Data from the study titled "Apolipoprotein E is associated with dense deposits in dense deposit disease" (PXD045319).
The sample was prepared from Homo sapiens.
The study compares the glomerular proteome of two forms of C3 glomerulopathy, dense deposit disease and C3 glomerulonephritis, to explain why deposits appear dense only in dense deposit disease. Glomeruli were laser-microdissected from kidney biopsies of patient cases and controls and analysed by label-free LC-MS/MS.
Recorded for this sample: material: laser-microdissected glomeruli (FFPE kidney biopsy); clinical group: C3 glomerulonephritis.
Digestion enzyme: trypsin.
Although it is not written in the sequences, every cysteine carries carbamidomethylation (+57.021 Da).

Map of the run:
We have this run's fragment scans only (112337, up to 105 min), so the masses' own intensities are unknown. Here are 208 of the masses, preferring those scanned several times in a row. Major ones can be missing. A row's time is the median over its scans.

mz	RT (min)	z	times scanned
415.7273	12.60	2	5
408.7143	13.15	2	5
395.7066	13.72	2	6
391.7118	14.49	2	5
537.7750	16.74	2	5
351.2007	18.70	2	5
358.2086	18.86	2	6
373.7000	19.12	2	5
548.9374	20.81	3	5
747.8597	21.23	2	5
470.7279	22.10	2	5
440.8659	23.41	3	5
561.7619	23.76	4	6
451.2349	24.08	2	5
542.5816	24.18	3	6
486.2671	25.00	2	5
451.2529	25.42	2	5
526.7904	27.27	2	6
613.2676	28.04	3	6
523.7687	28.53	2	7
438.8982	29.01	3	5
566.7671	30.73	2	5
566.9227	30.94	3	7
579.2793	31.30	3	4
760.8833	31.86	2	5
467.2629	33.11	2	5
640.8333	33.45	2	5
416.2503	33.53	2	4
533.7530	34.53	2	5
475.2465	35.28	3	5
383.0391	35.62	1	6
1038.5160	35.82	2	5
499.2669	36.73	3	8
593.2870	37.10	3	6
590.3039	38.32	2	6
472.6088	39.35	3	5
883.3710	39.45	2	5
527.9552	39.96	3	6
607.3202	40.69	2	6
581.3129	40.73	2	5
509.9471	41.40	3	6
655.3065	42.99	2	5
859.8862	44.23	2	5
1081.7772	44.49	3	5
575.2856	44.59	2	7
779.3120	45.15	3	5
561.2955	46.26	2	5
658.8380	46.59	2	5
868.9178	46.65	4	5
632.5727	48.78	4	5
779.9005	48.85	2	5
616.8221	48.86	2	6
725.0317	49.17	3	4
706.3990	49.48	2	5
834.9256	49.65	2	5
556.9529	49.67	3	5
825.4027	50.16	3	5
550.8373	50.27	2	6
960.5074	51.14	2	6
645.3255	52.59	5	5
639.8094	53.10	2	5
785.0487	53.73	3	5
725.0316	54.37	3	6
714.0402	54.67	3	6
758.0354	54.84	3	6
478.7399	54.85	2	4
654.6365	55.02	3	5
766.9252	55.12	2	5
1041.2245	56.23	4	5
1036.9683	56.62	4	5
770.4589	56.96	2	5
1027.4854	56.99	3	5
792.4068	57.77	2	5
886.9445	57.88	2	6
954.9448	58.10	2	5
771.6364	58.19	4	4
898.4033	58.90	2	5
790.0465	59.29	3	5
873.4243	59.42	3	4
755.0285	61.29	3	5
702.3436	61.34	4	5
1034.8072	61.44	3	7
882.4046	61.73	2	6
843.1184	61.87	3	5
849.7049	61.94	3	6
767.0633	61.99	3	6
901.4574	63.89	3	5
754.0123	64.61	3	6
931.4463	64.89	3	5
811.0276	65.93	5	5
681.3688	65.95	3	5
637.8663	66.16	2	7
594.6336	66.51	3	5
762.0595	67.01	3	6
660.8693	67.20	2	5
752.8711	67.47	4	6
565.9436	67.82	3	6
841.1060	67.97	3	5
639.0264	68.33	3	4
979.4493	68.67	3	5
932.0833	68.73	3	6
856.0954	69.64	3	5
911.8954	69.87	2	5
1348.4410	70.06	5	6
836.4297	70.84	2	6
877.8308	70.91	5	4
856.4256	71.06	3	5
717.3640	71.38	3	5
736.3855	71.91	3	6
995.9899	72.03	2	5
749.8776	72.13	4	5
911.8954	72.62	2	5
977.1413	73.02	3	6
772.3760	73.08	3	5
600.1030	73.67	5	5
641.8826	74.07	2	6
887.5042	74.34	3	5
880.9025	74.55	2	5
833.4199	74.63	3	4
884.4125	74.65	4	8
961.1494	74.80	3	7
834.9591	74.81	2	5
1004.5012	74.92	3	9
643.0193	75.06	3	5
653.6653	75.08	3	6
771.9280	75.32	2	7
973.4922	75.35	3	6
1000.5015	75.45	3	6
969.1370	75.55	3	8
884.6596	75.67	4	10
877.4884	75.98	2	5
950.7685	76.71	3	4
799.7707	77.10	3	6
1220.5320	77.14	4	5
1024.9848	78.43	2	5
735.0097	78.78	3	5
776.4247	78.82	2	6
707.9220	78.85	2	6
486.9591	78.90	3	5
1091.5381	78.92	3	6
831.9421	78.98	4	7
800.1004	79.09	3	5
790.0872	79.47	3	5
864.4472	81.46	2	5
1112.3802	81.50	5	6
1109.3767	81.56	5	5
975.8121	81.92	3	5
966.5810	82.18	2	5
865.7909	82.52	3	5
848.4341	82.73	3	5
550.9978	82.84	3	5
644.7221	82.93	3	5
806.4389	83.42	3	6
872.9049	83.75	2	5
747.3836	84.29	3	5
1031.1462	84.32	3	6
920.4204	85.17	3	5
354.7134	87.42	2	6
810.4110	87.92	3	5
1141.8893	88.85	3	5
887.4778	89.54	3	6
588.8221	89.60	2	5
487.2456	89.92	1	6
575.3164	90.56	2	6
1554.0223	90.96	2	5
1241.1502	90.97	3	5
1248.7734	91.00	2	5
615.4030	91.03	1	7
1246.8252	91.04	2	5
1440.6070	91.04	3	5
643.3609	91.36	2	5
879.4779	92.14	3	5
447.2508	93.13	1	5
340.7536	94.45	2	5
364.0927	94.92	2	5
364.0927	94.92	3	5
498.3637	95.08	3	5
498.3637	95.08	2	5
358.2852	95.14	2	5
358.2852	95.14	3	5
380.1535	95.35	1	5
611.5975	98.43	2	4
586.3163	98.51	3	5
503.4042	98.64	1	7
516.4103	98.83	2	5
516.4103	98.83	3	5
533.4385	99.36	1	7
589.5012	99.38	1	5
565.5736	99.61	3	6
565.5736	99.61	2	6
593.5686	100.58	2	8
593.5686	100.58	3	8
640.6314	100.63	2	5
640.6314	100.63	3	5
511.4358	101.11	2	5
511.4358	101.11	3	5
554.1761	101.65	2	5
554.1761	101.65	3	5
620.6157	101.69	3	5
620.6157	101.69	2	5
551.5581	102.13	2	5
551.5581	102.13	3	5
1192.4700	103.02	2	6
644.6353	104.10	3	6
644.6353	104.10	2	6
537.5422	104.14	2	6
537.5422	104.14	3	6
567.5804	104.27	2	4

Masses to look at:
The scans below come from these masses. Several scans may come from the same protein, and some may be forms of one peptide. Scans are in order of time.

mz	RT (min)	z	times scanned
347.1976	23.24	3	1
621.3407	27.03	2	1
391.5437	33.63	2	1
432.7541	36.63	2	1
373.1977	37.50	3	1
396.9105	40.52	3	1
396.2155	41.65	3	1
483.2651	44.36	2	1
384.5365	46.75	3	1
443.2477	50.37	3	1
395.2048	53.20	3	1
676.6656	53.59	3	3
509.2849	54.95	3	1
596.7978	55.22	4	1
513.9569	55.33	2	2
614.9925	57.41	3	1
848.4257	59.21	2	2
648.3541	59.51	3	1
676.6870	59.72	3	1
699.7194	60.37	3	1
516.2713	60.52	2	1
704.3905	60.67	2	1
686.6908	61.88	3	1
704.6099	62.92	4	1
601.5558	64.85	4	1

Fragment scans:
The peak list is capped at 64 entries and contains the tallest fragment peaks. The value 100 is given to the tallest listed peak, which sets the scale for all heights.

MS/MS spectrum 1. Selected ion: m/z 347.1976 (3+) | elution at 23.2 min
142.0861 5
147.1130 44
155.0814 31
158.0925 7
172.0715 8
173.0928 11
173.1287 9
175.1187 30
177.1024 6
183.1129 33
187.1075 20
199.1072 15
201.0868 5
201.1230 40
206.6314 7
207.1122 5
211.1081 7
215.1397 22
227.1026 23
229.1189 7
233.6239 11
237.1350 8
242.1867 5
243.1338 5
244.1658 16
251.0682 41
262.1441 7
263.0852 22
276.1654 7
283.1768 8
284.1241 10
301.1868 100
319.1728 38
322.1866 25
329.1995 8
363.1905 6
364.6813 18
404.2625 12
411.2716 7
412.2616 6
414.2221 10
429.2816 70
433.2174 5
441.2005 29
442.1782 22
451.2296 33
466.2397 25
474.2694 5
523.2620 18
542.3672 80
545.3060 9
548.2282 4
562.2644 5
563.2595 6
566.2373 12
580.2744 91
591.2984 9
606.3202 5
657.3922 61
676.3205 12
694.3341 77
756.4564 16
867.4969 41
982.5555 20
Proposed peptide: GPEVDIKGPK
Confidence: 0.50
Could also be: GPEVDLKGPK [0.50]
The sequence fits with Ile and with Leu.
Source protein: Neuroblast differentiation-associated protein AHNAK (AHNAK, Q09666)
Marked peaks (first sequence):
147.1130  y(1)
155.0814  b(2)
206.6314  y(4)-17(2+)
244.1658  y(2)
283.1768  y(3)-18
284.1241  b(3)
301.1868  y(3)
329.1995  y(6)(2+)
411.2716  y(4)-18
429.2816  y(4)
441.2005  int. PEVD
542.3672  y(5)
657.3922  y(6)
756.4564  y(7)
867.4969  y(8)-18
982.5555  y(9)

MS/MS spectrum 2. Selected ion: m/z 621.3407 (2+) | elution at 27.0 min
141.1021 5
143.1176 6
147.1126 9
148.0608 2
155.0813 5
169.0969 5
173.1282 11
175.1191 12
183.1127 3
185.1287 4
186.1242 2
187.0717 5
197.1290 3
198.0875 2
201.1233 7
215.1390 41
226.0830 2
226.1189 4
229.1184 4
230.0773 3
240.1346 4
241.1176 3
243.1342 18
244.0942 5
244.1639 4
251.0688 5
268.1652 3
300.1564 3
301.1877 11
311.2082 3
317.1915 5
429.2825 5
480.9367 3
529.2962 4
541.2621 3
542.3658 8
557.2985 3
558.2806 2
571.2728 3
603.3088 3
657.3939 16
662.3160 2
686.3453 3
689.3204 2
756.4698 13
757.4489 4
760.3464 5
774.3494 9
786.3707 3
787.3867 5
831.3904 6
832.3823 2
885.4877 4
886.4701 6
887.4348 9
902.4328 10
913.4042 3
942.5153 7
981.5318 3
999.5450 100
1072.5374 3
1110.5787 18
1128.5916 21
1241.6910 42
Proposed peptide: LEGGEVDLKGPK
Confidence: 0.99
Source protein: Neuroblast differentiation-associated protein AHNAK (AHNAK, Q09666)
Marked peaks:
147.1126  y(1)
155.0813  int. GP
186.1242  int. KG
187.0717  int. EG
201.1233  int. EV-28
215.1390  a(2)
226.0830  int. EGG-18
229.1184  int. EV
243.1342  b(2)
244.0942  int. EGG
244.1639  y(2)
300.1564  b(3)
301.1877  y(3)
429.2825  y(4)
542.3658  y(5)
657.3939  y(6)
756.4698  y(7)
942.5153  y(9)
981.5318  y(10)-18
999.5450  y(10)
1110.5787  y(11)-18
1128.5916  y(11)

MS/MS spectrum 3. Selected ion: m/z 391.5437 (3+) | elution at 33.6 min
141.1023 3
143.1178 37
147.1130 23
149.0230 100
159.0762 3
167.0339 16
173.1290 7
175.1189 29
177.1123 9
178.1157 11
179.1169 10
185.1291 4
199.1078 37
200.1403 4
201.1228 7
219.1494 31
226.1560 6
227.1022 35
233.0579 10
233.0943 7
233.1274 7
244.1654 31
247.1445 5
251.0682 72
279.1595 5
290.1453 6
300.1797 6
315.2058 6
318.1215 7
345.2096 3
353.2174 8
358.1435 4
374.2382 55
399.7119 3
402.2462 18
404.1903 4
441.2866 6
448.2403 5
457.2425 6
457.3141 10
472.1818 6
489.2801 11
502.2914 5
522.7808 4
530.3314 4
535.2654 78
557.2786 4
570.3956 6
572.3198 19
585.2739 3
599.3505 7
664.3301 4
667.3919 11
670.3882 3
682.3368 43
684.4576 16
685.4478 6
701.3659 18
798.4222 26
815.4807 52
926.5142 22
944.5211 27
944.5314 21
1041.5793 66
Proposed peptide: none found

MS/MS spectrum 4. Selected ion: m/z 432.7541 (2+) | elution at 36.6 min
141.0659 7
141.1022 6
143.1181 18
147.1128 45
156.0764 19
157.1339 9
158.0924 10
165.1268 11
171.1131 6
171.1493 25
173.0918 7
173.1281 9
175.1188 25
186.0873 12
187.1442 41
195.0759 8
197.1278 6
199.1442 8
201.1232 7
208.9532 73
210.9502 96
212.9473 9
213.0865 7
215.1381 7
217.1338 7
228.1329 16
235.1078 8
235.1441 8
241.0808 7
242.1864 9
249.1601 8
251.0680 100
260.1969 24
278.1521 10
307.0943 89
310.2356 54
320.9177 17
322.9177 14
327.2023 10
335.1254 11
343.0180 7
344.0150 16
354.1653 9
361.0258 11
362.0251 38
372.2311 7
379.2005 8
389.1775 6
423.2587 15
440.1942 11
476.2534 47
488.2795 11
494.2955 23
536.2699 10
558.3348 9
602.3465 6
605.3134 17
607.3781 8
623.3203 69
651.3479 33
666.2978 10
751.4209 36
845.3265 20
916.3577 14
Proposed peptide: IKFPTMK
Confidence: 0.99
Source protein: Neuroblast differentiation-associated protein AHNAK (AHNAK, Q09666)
Marked peaks:
147.1128  y(1)
235.1441  b(4)-17(2+)
242.1864  b(2)
278.1521  y(2)
372.2311  b(3)-17
379.2005  y(3)
476.2534  y(4)
605.3134  y(5)-18
623.3203  y(5)
751.4209  y(6)

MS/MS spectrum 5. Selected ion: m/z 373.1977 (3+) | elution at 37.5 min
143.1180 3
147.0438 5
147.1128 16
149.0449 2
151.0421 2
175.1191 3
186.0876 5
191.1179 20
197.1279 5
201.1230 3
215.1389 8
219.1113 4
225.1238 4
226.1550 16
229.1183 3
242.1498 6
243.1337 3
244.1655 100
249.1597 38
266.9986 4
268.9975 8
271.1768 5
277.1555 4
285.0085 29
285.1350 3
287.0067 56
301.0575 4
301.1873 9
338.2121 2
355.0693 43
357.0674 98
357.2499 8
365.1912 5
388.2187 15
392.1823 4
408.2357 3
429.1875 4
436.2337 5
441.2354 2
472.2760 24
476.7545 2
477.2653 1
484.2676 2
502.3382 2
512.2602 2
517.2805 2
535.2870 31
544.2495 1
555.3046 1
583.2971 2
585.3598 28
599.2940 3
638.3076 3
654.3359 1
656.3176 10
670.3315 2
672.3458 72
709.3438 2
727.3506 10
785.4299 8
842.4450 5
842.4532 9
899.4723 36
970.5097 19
Proposed peptide: FAGGLHFSGPK
Confidence: 0.99
Source protein: Neuroblast differentiation-associated protein AHNAK (AHNAK, Q09666)
Marked peaks:
147.1128  y(1)
186.0876  int. AGG
191.1179  a(2)
219.1113  b(2)
226.1550  y(2)-18
244.1655  y(2)
285.1350  int. HF
301.1873  y(3)
365.1912  int. GGLH
388.2187  y(4)
429.1875  int. HFSG
441.2354  y(9)-18(2+)
476.7545  y(10)-18(2+)
517.2805  y(5)-18
535.2870  y(5)
555.3046  a(6)
583.2971  b(6)
654.3359  y(6)-18
672.3458  y(6)
785.4299  y(7)
842.4532  y(8)
899.4723  y(9)
970.5097  y(10)

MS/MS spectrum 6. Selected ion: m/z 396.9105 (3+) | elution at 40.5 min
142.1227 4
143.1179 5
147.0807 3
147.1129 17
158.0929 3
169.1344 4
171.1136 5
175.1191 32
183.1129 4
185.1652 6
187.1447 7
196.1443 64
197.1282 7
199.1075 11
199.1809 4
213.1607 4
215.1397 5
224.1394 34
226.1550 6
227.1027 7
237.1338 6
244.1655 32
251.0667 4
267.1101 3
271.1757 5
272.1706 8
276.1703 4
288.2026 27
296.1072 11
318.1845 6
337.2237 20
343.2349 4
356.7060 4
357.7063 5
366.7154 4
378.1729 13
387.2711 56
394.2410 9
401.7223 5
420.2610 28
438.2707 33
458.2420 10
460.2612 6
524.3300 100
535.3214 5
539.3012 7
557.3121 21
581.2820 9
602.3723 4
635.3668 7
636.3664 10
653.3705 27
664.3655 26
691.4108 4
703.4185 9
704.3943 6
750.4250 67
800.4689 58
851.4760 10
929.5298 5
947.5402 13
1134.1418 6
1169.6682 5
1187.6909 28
Relative to scan 4, this peptide measures about 324.22 Da heavier. Shared peaks include scan 4's y(1). Shifted by that mass: that scan's y(2) to 602.3723 (y(5) here), y(3) to 703.4185 (y(6) here), y(4) to 800.4689 (y(7) here), y(5) to 947.5402 (y(8) here).
Proposed peptide: IKFPTMKVPK
Confidence: 0.90
Source protein: Neuroblast differentiation-associated protein AHNAK (AHNAK, Q09666)
Marked peaks:
147.1129  y(1)
226.1550  y(2)-18
244.1655  y(2)
343.2349  y(3)
602.3723  y(5)
703.4185  y(6)
800.4689  y(7)
929.5298  y(8)-18
947.5402  y(8)

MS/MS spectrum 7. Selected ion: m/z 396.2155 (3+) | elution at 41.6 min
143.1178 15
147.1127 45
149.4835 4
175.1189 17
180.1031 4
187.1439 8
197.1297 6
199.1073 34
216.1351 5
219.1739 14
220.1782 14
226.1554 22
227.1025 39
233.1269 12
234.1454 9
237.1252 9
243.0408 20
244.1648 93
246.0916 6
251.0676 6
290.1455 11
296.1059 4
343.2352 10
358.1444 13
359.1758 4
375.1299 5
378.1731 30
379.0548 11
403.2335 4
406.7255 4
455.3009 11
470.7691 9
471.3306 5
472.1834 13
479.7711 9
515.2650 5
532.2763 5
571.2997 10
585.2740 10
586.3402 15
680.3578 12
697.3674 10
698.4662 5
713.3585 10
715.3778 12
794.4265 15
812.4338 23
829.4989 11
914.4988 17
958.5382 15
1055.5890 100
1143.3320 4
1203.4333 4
Proposed peptide: MPEMNIKVPK
Confidence: 0.99
Source protein: Neuroblast differentiation-associated protein AHNAK (AHNAK, Q09666)
Marked peaks:
147.1127  y(1)
226.1554  y(2)-18
244.1648  y(2)
343.2352  y(3)
358.1444  b(3)
359.1758  int. MNI
455.3009  int. NIKV
470.7691  y(8)-18(2+)
471.3306  y(4)
472.1834  int. PEMN
479.7711  y(8)(2+)
585.2740  int. PEMNI
698.4662  y(6)
829.4989  y(7)
958.5382  y(8)
1055.5890  y(9)

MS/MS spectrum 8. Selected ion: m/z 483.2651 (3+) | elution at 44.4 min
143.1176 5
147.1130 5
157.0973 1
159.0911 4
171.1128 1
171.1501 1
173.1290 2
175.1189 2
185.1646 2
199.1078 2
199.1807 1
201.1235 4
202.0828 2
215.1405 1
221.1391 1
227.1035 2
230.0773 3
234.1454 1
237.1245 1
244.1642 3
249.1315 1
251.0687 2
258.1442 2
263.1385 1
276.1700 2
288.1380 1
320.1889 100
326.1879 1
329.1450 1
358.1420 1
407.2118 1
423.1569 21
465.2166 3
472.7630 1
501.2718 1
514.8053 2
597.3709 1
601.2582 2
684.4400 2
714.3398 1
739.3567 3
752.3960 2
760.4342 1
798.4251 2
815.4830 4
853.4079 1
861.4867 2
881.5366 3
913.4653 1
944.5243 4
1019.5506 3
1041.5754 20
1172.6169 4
Proposed peptide: not identified

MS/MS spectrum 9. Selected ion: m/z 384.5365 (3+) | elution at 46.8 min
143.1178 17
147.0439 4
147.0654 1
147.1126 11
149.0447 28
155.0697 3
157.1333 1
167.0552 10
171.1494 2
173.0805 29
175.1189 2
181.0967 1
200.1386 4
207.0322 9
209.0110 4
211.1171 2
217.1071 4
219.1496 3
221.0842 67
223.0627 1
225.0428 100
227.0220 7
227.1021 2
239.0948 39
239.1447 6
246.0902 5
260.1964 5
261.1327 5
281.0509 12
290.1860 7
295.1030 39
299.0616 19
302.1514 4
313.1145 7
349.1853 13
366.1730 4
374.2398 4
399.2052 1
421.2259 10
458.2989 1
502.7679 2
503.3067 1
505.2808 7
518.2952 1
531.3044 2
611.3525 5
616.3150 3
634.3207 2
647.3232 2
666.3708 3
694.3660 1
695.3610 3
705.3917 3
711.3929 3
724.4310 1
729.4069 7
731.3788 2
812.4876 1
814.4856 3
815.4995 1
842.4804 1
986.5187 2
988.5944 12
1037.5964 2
Proposed peptide: unassigned

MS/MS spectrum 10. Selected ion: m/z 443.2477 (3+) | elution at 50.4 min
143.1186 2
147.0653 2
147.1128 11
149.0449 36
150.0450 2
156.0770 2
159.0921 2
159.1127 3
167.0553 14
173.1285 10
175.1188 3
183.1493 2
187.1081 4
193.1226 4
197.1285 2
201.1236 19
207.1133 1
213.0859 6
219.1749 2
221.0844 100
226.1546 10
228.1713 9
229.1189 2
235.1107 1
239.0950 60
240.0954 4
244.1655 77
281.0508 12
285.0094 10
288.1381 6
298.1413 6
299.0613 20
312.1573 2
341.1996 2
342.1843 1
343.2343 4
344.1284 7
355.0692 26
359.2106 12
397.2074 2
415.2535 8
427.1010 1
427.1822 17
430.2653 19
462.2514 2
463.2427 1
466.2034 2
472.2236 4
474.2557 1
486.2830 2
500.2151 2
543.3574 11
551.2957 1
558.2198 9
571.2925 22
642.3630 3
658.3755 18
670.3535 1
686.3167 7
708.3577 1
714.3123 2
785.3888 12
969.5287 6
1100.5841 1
Proposed peptide: VKMPDVDISVPK
Confidence: 0.99
Source protein: Neuroblast differentiation-associated protein AHNAK (AHNAK, Q09666)
Marked peaks:
147.1128  y(1)
226.1546  y(2)-18
228.1713  b(2)
244.1655  y(2)
312.1573  int. PDV
341.1996  b(3)-18
342.1843  b(3)-17
343.2343  y(3)
344.1284  int. MPD
359.2106  b(3)
427.1822  int. PDVD
430.2653  y(4)
472.2236  int. KMPD
543.3574  y(5)
571.2925  b(5)
642.3630  a(6)
658.3755  y(6)
670.3535  b(6)
785.3888  b(7)
969.5287  y(9)

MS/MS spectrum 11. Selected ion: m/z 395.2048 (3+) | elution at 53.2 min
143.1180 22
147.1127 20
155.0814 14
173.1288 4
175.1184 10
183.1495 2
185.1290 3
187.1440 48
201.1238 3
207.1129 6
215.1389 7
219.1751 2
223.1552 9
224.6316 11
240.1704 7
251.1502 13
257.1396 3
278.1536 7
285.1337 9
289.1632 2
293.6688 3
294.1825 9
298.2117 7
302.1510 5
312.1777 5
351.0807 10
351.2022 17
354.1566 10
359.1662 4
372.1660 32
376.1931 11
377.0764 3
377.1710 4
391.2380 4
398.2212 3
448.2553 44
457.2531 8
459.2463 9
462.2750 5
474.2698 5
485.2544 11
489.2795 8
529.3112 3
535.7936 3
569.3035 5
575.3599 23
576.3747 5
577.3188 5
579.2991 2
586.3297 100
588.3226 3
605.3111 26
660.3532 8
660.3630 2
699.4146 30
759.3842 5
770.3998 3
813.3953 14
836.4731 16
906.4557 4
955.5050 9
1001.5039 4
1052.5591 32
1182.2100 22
Proposed peptide: MPK[Methyl]FSMPGFK
Confidence: 0.90
Source protein: Neuroblast differentiation-associated protein AHNAK (AHNAK, Q09666)
Marked peaks:
147.1127  y(1)
224.6316  y(4)(2+)
294.1825  y(2)
302.1510  int. PGF
351.2022  y(3)
448.2553  y(4)
474.2698  int. PK[Methyl]FS
577.3188  a(5)
579.2991  y(5)
605.3111  b(5)
813.3953  y(7)
955.5050  y(8)
1052.5591  y(9)

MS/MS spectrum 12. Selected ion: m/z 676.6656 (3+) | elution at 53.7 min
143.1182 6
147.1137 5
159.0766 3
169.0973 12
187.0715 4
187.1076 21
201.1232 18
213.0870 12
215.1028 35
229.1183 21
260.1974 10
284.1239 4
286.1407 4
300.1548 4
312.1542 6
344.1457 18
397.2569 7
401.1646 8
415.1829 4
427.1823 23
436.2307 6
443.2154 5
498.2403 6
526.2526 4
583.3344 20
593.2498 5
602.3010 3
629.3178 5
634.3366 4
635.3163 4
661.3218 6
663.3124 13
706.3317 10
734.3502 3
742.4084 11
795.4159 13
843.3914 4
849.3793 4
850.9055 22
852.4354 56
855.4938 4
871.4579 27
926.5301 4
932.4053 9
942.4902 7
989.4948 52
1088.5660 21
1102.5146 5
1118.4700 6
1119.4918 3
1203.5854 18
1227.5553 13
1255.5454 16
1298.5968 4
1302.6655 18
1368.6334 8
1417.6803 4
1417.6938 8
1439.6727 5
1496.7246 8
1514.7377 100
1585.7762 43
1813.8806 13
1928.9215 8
Proposed peptide: VDIDAPDVDVHGPDWHLK
Confidence: 0.99
Source protein: Neuroblast differentiation-associated protein AHNAK (AHNAK, Q09666)
Marked peaks:
147.1137  y(1)
159.0766  int. DA-28
169.0973  int. AP
187.0715  int. DA
187.1076  a(2)
201.1232  int. DI-28
213.0870  int. PD
215.1028  b(2)
229.1183  int. DI
260.1974  y(2)
284.1239  int. DAP
300.1548  int. IDA
312.1542  int. PDV
344.1457  int. DID
397.2569  y(3)
415.1829  int. DIDA
427.1823  int. PDVD
443.2154  b(4)
526.2526  int. PDVDV
583.3344  y(4)
602.3010  y(10)(2+)
663.3124  int. PDVDVH
795.4159  y(6)
850.9055  y(15)(2+)
852.4354  y(7)
989.4948  y(8)
1088.5660  y(9)
1203.5854  y(10)
1302.6655  y(11)
1417.6803  y(12)
1496.7246  y(13)-18
1514.7377  y(13)
1585.7762  y(14)
1813.8806  y(16)
1928.9215  y(17)

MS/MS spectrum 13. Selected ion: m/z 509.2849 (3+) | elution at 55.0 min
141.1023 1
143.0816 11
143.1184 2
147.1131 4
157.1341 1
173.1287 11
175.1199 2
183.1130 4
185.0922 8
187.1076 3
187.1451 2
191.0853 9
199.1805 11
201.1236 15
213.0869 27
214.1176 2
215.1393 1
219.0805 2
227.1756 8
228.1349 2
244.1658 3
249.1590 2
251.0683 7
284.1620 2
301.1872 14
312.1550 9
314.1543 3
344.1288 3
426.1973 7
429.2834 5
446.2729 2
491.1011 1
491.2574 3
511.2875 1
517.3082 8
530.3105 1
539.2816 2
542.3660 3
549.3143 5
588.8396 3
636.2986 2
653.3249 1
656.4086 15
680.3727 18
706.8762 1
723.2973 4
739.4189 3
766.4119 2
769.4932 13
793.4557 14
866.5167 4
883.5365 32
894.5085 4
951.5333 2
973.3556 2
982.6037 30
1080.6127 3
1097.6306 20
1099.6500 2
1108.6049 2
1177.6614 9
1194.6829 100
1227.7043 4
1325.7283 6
Proposed peptide: ISMPDVNLNLKGPK
Confidence: 0.99
Source protein: Neuroblast differentiation-associated protein AHNAK (AHNAK, Q09666)
Marked peaks:
147.1131  y(1)
173.1287  a(2)
183.1130  b(2)-18
185.0922  int. PD-28
191.0853  int. SM-28
201.1236  b(2)
213.0869  int. PD
214.1176  int. VN
219.0805  int. SM
228.1349  int. NL
244.1658  y(2)
284.1620  y(3)-17
301.1872  y(3)
312.1550  int. PDV
314.1543  b(3)-18
344.1288  int. MPD
426.1973  int. PDVN
429.2834  y(4)
539.2816  int. PDVNL
542.3660  y(5)
549.3143  y(10)(2+)
588.8396  y(11)-18(2+)
653.3249  int. PDVNLN
656.4086  y(6)
706.8762  y(13)(2+)
769.4932  y(7)
866.5167  y(8)-17
883.5365  y(8)
982.6037  y(9)
1080.6127  y(10)-17
1097.6306  y(10)
1177.6614  y(11)-17
1194.6829  y(11)
1325.7283  y(12)

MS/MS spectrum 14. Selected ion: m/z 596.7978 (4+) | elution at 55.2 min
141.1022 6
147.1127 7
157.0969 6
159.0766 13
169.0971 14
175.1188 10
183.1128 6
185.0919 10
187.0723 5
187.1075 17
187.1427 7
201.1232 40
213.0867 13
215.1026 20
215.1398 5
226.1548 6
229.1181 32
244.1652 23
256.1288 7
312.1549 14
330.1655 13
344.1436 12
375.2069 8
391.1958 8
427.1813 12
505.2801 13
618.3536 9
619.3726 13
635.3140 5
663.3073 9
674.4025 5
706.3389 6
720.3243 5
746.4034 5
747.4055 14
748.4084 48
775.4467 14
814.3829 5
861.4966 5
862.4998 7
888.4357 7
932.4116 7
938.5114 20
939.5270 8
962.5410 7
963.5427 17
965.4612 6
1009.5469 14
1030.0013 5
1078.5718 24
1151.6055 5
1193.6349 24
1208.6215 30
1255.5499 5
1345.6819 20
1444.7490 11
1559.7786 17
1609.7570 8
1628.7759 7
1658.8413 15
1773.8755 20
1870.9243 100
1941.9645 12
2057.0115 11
Against scan 12, the neutral mass is about 356.19 Da heavier. Recurring here: scan 12's b(2) and y(1). Moved by the same mass: scan 12's y(4) to 939.5270 (y(7) here), y(6) to 1151.6055 (y(9) here), y(7) to 1208.6215 (y(10) here), y(8) to 1345.6819 (y(11) here), y(9) to 1444.7490 (y(12) here).
Proposed peptide: VDIDAPDVDVHGPDWHLKMPK
Confidence: 0.99
Source protein: Neuroblast differentiation-associated protein AHNAK (AHNAK, Q09666)
Marked peaks:
147.1127  y(1)
187.1075  a(2)
215.1026  b(2)
226.1548  y(2)-18
244.1652  y(2)
312.1549  int. PDV
344.1436  int. DID
375.2069  y(3)
427.1813  int. PDVD
663.3073  int. PDVDVH
939.5270  y(7)
1151.6055  y(9)
1208.6215  y(10)
1345.6819  y(11)
1444.7490  y(12)
1559.7786  y(13)
1658.8413  y(14)
1773.8755  y(15)
1870.9243  y(16)
1941.9645  y(17)
Apparently also in the isolation window: SPAYTLVWTR/2 at m/z 597.32, with y(1) 175.1188, b(2) 185.0919, b(3) 256.1288, y(5) 674.4025, y(6) 775.4467, y(7) 938.5114, y(8) 1009.5469

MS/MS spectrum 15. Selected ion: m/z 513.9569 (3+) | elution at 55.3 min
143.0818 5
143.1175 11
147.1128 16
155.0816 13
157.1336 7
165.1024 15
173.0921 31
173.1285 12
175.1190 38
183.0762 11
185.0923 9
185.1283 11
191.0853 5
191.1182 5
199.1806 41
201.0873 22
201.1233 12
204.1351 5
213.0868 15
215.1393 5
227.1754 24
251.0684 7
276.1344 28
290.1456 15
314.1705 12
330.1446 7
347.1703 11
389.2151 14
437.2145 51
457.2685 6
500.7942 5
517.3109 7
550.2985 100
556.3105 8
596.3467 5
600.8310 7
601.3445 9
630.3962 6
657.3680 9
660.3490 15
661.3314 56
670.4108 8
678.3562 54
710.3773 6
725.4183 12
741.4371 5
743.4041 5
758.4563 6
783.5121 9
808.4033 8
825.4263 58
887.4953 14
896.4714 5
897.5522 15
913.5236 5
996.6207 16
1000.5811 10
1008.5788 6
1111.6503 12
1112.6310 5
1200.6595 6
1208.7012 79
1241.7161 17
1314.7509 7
Compared with scan 13, this peptide measures about 14.02 Da heavier. Shared peaks include that scan's b(2) and y(1). Moved by the same mass: scan 13's y(7) to 783.5121, y(8) to 897.5522, y(9) to 996.6207, y(10) to 1111.6503, y(11) to 1208.7012.
Proposed peptide: ISMPDVNLNLK[Methyl]GPK
Confidence: 0.80
Source protein: Neuroblast differentiation-associated protein AHNAK (AHNAK, Q09666), if the peptide is right
Marked peaks:
147.1128  y(1)
173.1285  a(2)
201.1233  b(2)
596.3467  y(11)-17(2+)
783.5121  y(7)
897.5522  y(8)
996.6207  y(9)
1111.6503  y(10)
1208.7012  y(11)

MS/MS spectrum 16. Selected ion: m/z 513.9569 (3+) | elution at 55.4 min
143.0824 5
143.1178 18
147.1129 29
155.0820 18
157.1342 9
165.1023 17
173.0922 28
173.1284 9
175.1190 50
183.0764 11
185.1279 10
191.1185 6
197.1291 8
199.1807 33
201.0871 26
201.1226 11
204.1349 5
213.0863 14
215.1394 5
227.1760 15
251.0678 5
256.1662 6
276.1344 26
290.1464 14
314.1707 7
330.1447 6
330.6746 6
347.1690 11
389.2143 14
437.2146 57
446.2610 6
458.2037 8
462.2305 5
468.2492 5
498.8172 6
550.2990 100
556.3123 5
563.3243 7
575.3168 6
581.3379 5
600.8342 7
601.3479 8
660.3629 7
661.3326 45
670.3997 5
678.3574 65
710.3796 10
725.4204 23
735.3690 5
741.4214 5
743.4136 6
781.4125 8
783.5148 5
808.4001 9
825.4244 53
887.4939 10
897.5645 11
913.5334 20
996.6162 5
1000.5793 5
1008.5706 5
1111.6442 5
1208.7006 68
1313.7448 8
Proposed peptide: ISMPDVNLNLK[Methyl]GPK
Confidence: 0.35
Source protein: Neuroblast differentiation-associated protein AHNAK (AHNAK, Q09666), if the peptide is right
Marked peaks:
147.1129  y(1)
173.1284  a(2)
201.1226  b(2)
498.8172  y(9)(2+)
783.5148  y(7)
897.5645  y(8)
996.6162  y(9)
1111.6442  y(10)
1208.7006  y(11)

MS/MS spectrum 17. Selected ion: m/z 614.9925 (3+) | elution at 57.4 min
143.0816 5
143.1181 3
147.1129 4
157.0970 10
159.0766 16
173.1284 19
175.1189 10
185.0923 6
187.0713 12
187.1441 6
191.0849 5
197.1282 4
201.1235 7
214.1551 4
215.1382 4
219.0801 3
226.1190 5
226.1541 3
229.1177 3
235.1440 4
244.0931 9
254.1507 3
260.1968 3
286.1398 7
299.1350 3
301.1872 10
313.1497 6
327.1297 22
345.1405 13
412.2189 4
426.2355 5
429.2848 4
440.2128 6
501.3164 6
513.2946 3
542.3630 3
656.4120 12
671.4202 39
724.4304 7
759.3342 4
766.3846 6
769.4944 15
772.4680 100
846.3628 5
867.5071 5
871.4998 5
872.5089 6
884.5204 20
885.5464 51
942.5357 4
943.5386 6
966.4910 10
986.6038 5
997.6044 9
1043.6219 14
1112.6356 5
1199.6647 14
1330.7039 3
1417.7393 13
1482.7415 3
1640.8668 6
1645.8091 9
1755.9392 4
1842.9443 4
Proposed peptide: SPQISMSDIDLNLKGPK
Confidence: 0.99
Source protein: Neuroblast differentiation-associated protein AHNAK (AHNAK, Q09666)
Marked peaks:
147.1129  y(1)
157.0970  a(2)
185.0923  b(2)
226.1541  y(2)-18
301.1872  y(3)
313.1497  b(3)
426.2355  b(4)
429.2848  y(4)
542.3630  y(5)
656.4120  y(6)
769.4944  y(7)
846.3628  b(8)
884.5204  y(8)
997.6044  y(9)
1112.6356  y(10)
1199.6647  y(11)
1330.7039  y(12)
1417.7393  y(13)
1640.8668  y(15)-18
1755.9392  y(16)

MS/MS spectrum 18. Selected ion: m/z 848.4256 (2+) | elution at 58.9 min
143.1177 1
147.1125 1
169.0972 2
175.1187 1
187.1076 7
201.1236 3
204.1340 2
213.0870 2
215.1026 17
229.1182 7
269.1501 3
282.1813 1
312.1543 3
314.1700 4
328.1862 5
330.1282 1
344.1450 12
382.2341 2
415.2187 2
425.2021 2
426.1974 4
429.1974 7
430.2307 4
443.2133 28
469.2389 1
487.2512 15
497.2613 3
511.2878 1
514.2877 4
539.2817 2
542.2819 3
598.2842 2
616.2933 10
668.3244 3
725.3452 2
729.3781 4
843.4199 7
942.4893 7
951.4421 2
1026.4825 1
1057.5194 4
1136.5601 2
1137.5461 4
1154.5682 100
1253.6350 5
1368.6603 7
Proposed peptide: no reliable match

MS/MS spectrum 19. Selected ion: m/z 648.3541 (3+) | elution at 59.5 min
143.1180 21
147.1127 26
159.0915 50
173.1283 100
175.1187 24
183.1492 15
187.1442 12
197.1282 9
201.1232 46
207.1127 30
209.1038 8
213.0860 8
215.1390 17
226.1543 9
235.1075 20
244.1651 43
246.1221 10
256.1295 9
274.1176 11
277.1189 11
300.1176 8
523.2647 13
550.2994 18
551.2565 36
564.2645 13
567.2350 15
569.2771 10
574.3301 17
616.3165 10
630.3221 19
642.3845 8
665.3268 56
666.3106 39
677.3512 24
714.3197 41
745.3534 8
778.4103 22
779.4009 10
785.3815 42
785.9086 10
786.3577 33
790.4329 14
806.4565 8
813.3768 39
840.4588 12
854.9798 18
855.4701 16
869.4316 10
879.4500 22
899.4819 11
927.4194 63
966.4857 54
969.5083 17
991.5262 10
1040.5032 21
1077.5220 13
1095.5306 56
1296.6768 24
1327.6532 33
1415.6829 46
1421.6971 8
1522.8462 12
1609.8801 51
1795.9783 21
Proposed peptide: FSVSGLK[Methyl]AEGPDVAVDLPK
Confidence: 0.15
Could also be: FSVSGLKAE[Methyl]GPDVAVDLPK [0.10]; FSVSGLKAEGPD[Methyl]VAVDLPK [0.05]
Positional isomers that this scan does not fully resolve.
Source protein: Neuroblast differentiation-associated protein AHNAK (AHNAK, Q09666), if the peptide is right
Marked peaks (first sequence):
147.1127  y(1)
207.1127  a(2)
226.1543  y(2)-18
235.1075  b(2)
244.1651  y(2)
642.3845  y(6)
854.9798  y(17)(2+)
1522.8462  y(15)
1609.8801  y(16)
1795.9783  y(18)

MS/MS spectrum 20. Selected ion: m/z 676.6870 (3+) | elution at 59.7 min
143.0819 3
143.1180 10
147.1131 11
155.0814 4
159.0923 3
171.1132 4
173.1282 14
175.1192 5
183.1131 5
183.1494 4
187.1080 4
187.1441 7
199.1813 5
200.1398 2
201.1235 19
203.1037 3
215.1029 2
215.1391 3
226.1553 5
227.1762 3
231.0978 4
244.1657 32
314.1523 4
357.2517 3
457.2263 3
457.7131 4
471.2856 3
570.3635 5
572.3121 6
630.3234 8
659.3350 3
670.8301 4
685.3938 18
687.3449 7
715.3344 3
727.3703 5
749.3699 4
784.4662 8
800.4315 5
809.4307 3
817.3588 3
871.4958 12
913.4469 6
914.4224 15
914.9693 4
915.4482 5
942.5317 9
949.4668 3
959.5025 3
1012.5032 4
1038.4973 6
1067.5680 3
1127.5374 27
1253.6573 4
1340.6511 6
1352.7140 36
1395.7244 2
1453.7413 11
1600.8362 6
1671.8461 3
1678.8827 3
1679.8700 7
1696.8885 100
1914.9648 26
Proposed peptide: no reliable match

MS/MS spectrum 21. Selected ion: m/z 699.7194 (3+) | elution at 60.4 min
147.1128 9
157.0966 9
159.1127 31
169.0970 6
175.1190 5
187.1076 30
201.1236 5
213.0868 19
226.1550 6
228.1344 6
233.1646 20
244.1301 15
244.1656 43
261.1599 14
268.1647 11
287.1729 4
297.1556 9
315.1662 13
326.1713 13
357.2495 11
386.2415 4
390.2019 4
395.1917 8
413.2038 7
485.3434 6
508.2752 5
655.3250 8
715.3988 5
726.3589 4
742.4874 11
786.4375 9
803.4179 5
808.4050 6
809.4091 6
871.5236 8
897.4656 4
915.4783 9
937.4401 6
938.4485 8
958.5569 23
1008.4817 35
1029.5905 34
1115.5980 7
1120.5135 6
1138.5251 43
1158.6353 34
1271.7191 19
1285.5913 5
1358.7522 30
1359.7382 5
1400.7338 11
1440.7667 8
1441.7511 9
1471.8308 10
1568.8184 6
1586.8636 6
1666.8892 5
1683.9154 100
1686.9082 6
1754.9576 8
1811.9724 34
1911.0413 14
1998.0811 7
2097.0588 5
Proposed peptide: VSVGAPDLSLEASEGSIKLPK
Confidence: 0.99
Source protein: Neuroblast differentiation-associated protein AHNAK (AHNAK, Q09666)
Marked peaks:
147.1128  y(1)
157.0966  int. VG
159.1127  a(2)
169.0970  b(2)-18
187.1076  b(2)
201.1236  int. LS
213.0868  int. PD
226.1550  y(2)-18
228.1344  int. VGA
244.1301  int. SVG
244.1656  y(2)
268.1647  b(3)-18
315.1662  int. SVGA
326.1713  int. PDL
357.2495  y(3)
386.2415  int. GSIK
413.2038  int. PDLS
485.3434  y(4)
655.3250  int. PDLSLE
742.4874  y(7)
871.5236  y(8)
958.5569  y(9)
1029.5905  y(10)
1158.6353  y(11)
1271.7191  y(12)
1358.7522  y(13)
1471.8308  y(14)
1586.8636  y(15)
1666.8892  y(16)-17
1683.9154  y(16)
1754.9576  y(17)
1811.9724  y(18)
1911.0413  y(19)
1998.0811  y(20)

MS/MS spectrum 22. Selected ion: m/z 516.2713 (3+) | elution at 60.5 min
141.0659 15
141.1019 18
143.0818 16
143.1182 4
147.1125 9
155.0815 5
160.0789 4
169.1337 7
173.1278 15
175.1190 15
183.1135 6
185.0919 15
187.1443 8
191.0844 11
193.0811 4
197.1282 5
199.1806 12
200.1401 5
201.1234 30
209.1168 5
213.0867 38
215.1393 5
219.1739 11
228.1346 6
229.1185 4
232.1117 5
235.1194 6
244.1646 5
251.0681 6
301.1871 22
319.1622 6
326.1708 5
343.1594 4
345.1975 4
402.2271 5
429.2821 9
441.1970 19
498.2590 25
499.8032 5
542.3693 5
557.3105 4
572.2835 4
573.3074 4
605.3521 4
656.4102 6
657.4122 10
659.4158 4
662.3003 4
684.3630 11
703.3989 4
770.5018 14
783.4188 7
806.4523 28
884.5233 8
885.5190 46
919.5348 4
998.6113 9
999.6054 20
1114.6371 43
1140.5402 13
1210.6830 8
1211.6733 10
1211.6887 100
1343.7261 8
Compared with scan 17, this peptide measures about 296.16 Da lighter. Recurring here: that scan's y(1), y(3), y(4), y(5), y(6) and y(8).
Proposed peptide: ISM[Oxidation]SDIDLNLKGPK
Confidence: 0.85
Source protein: Neuroblast differentiation-associated protein AHNAK (AHNAK, Q09666)
Marked peaks:
147.1125  y(1)
173.1278  a(2)
183.1135  b(2)-18
201.1234  b(2)
244.1646  y(2)
301.1871  y(3)
429.2821  y(4)
542.3693  y(5)
656.4102  y(6)
884.5233  y(8)

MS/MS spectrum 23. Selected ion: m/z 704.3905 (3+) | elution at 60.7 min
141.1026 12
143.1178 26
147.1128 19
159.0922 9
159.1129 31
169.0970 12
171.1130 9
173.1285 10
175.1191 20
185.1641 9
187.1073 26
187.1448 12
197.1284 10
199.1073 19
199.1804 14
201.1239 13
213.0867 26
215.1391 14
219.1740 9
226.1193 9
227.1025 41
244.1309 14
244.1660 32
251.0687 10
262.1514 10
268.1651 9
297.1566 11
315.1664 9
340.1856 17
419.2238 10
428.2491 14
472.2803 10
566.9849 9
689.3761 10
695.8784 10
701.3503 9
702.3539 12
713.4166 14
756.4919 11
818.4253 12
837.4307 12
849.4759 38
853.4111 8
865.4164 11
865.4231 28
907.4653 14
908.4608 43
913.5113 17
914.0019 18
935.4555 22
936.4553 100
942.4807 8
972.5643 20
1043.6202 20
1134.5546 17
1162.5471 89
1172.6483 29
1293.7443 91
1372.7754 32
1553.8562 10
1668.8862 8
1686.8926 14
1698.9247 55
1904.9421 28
Relative to scan 21, this peptide measures about 14.01 Da heavier. Recurring here: that scan's b(2), y(1) and y(2). Shifted by that mass: that scan's y(7) to 756.4919, y(9) to 972.5643, y(10) to 1043.6202, y(11) to 1172.6483, y(13) to 1372.7754.
Proposed peptide: VSVGAPDLSLEASEGSIK[Methyl]LPK
Confidence: 0.80
Source protein: Neuroblast differentiation-associated protein AHNAK (AHNAK, Q09666), if the peptide is right
Marked peaks:
147.1128  y(1)
159.1129  a(2)
169.0970  b(2)-18
187.1073  b(2)
226.1193  int. GAP
244.1309  int. SVG
244.1660  y(2)
268.1651  b(3)-18
315.1664  int. SVGA
756.4919  y(7)
849.4759  y(16)(2+)
913.5113  y(18)(2+)
972.5643  y(9)
1043.6202  y(10)
1172.6483  y(11)
1372.7754  y(13)

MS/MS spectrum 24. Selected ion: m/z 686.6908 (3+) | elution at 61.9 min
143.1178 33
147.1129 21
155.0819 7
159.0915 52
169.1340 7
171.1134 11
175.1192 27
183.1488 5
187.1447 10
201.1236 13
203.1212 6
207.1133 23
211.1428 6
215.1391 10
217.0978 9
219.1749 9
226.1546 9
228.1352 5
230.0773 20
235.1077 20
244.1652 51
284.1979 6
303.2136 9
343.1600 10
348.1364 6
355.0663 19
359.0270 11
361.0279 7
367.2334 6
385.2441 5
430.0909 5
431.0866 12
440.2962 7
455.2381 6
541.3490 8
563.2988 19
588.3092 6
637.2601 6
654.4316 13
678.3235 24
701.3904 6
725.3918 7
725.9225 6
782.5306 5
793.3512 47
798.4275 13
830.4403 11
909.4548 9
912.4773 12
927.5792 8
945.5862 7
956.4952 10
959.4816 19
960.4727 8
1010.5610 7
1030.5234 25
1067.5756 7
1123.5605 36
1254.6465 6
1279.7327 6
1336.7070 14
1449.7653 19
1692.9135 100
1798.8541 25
Proposed peptide: FSMPSLK[Methyl]GEGPEVDVNLPK
Confidence: 0.35
Source protein: Neuroblast differentiation-associated protein AHNAK (AHNAK, Q09666), if the peptide is right
Marked peaks:
147.1129  y(1)
207.1133  a(2)
217.0978  b(2)-18
226.1546  y(2)-18
235.1077  b(2)
244.1652  y(2)
348.1364  b(3)-18
798.4275  y(15)(2+)
912.4773  y(17)(2+)
1010.5610  y(9)
1067.5756  y(10)
1692.9135  y(16)

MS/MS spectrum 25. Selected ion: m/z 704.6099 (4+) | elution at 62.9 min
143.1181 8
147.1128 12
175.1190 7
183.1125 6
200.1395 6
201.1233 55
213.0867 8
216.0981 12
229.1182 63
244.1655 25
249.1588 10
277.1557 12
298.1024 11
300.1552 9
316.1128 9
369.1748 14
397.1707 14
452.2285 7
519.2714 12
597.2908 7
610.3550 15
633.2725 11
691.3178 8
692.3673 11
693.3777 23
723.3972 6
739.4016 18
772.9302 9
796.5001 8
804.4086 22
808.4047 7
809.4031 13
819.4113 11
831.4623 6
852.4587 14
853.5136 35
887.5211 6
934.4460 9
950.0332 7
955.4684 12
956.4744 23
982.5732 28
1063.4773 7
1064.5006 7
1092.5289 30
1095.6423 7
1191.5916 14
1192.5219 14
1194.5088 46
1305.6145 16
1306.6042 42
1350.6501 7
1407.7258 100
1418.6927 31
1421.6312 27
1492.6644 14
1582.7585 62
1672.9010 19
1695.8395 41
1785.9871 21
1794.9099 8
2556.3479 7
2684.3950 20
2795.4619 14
Proposed peptide: VEAPSLDVHMDSPDINIEGPDVKIPK
Confidence: 0.90
Source protein: Neuroblast differentiation-associated protein AHNAK (AHNAK, Q09666)
Marked peaks:
147.1128  y(1)
201.1233  a(2)
229.1182  b(2)
244.1655  y(2)
300.1552  b(3)
369.1748  int. GPDV
796.5001  y(7)
853.5136  y(8)
1095.6423  y(10)

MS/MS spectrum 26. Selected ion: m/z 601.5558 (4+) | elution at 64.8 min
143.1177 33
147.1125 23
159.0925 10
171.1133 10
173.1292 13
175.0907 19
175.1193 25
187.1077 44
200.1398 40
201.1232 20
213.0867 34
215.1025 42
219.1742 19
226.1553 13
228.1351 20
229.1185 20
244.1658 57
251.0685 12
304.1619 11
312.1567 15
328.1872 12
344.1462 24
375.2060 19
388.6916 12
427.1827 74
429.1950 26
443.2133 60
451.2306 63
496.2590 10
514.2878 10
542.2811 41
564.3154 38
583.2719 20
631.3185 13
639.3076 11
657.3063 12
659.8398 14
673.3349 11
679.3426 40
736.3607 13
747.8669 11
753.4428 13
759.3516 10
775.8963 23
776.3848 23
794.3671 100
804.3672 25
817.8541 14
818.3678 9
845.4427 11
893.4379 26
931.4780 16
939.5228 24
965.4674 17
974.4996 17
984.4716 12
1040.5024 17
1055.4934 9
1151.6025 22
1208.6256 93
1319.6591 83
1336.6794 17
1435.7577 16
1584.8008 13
Proposed peptide: VDIDVPDVDVQGPDWHLKMPK
Confidence: 0.99
Source protein: Neuroblast differentiation-associated protein AHNAK (AHNAK, Q09666)
Marked peaks:
147.1125  y(1)
159.0925  imm. W
187.1077  a(2)
215.1025  b(2)
226.1553  y(2)-18
244.1658  y(2)
312.1567  int. DVP
328.1872  b(3)
344.1462  int. DID
375.2060  y(3)
427.1827  int. DVPD
429.1950  int. DVDV
443.2133  b(4)
514.2878  a(5)
542.2811  b(5)
659.8398  y(11)-18(2+)
753.4428  y(6)
775.8963  y(13)(2+)
939.5228  y(7)
1151.6025  y(9)
1208.6256  y(10)
1319.6591  y(11)-17
1336.6794  y(11)
1435.7577  y(12)

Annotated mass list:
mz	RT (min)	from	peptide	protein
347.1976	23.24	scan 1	GPEVDIKGPK (I or L uncertain)	AHNAK
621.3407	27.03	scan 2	LEGGEVDLKGPK	AHNAK
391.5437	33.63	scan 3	unknown	-
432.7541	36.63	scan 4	IKFPTMK	AHNAK
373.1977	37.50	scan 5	FAGGLHFSGPK	AHNAK
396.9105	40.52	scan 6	IKFPTMKVPK	AHNAK
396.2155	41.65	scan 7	MPEMNIKVPK	AHNAK
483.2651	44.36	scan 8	unknown	-
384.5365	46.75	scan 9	unknown	-
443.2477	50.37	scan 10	VKMPDVDISVPK	AHNAK
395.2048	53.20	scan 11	MPK[Methyl]FSMPGFK	AHNAK
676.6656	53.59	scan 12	VDIDAPDVDVHGPDWHLK	AHNAK
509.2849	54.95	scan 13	ISMPDVNLNLKGPK	AHNAK
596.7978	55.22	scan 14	VDIDAPDVDVHGPDWHLKMPK	AHNAK
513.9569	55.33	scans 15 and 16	ISMPDVNLNLK[Methyl]GPK (uncertain)	AHNAK, if the peptide is right
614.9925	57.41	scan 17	SPQISMSDIDLNLKGPK	AHNAK
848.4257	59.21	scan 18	unknown	-
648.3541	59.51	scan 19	FSVSGLK[Methyl]AEGPDVAVDLPK (only a guess)	AHNAK, if the peptide is right
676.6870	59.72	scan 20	unknown	-
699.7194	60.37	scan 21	VSVGAPDLSLEASEGSIKLPK	AHNAK
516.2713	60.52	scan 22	ISM[Oxidation]SDIDLNLKGPK	AHNAK
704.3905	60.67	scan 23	VSVGAPDLSLEASEGSIK[Methyl]LPK (uncertain)	AHNAK, if the peptide is right
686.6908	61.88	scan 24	FSMPSLK[Methyl]GEGPEVDVNLPK (only a guess)	AHNAK, if the peptide is right
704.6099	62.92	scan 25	VEAPSLDVHMDSPDINIEGPDVKIPK	AHNAK
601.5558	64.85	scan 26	VDIDVPDVDVQGPDWHLKMPK	AHNAK

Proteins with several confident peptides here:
- Scans 1, 2, 4, 5, 6, 7, 10, 11, 12, 13, 14, 17, 21, 22, 25 and 26: 16 peptides of Neuroblast differentiation-associated protein AHNAK (AHNAK, Q09666). These scans cover residues 304-313, 731-751, 808-817, 882-891, 2184-2197, 2610-2619, 4170-4190, 4516-4532, 4937-4974, 5143-5154, 5385-5405 and 5613-5623 of its 5890 residues. Scans 15, 16, 19, 23 and 24 may belong here too.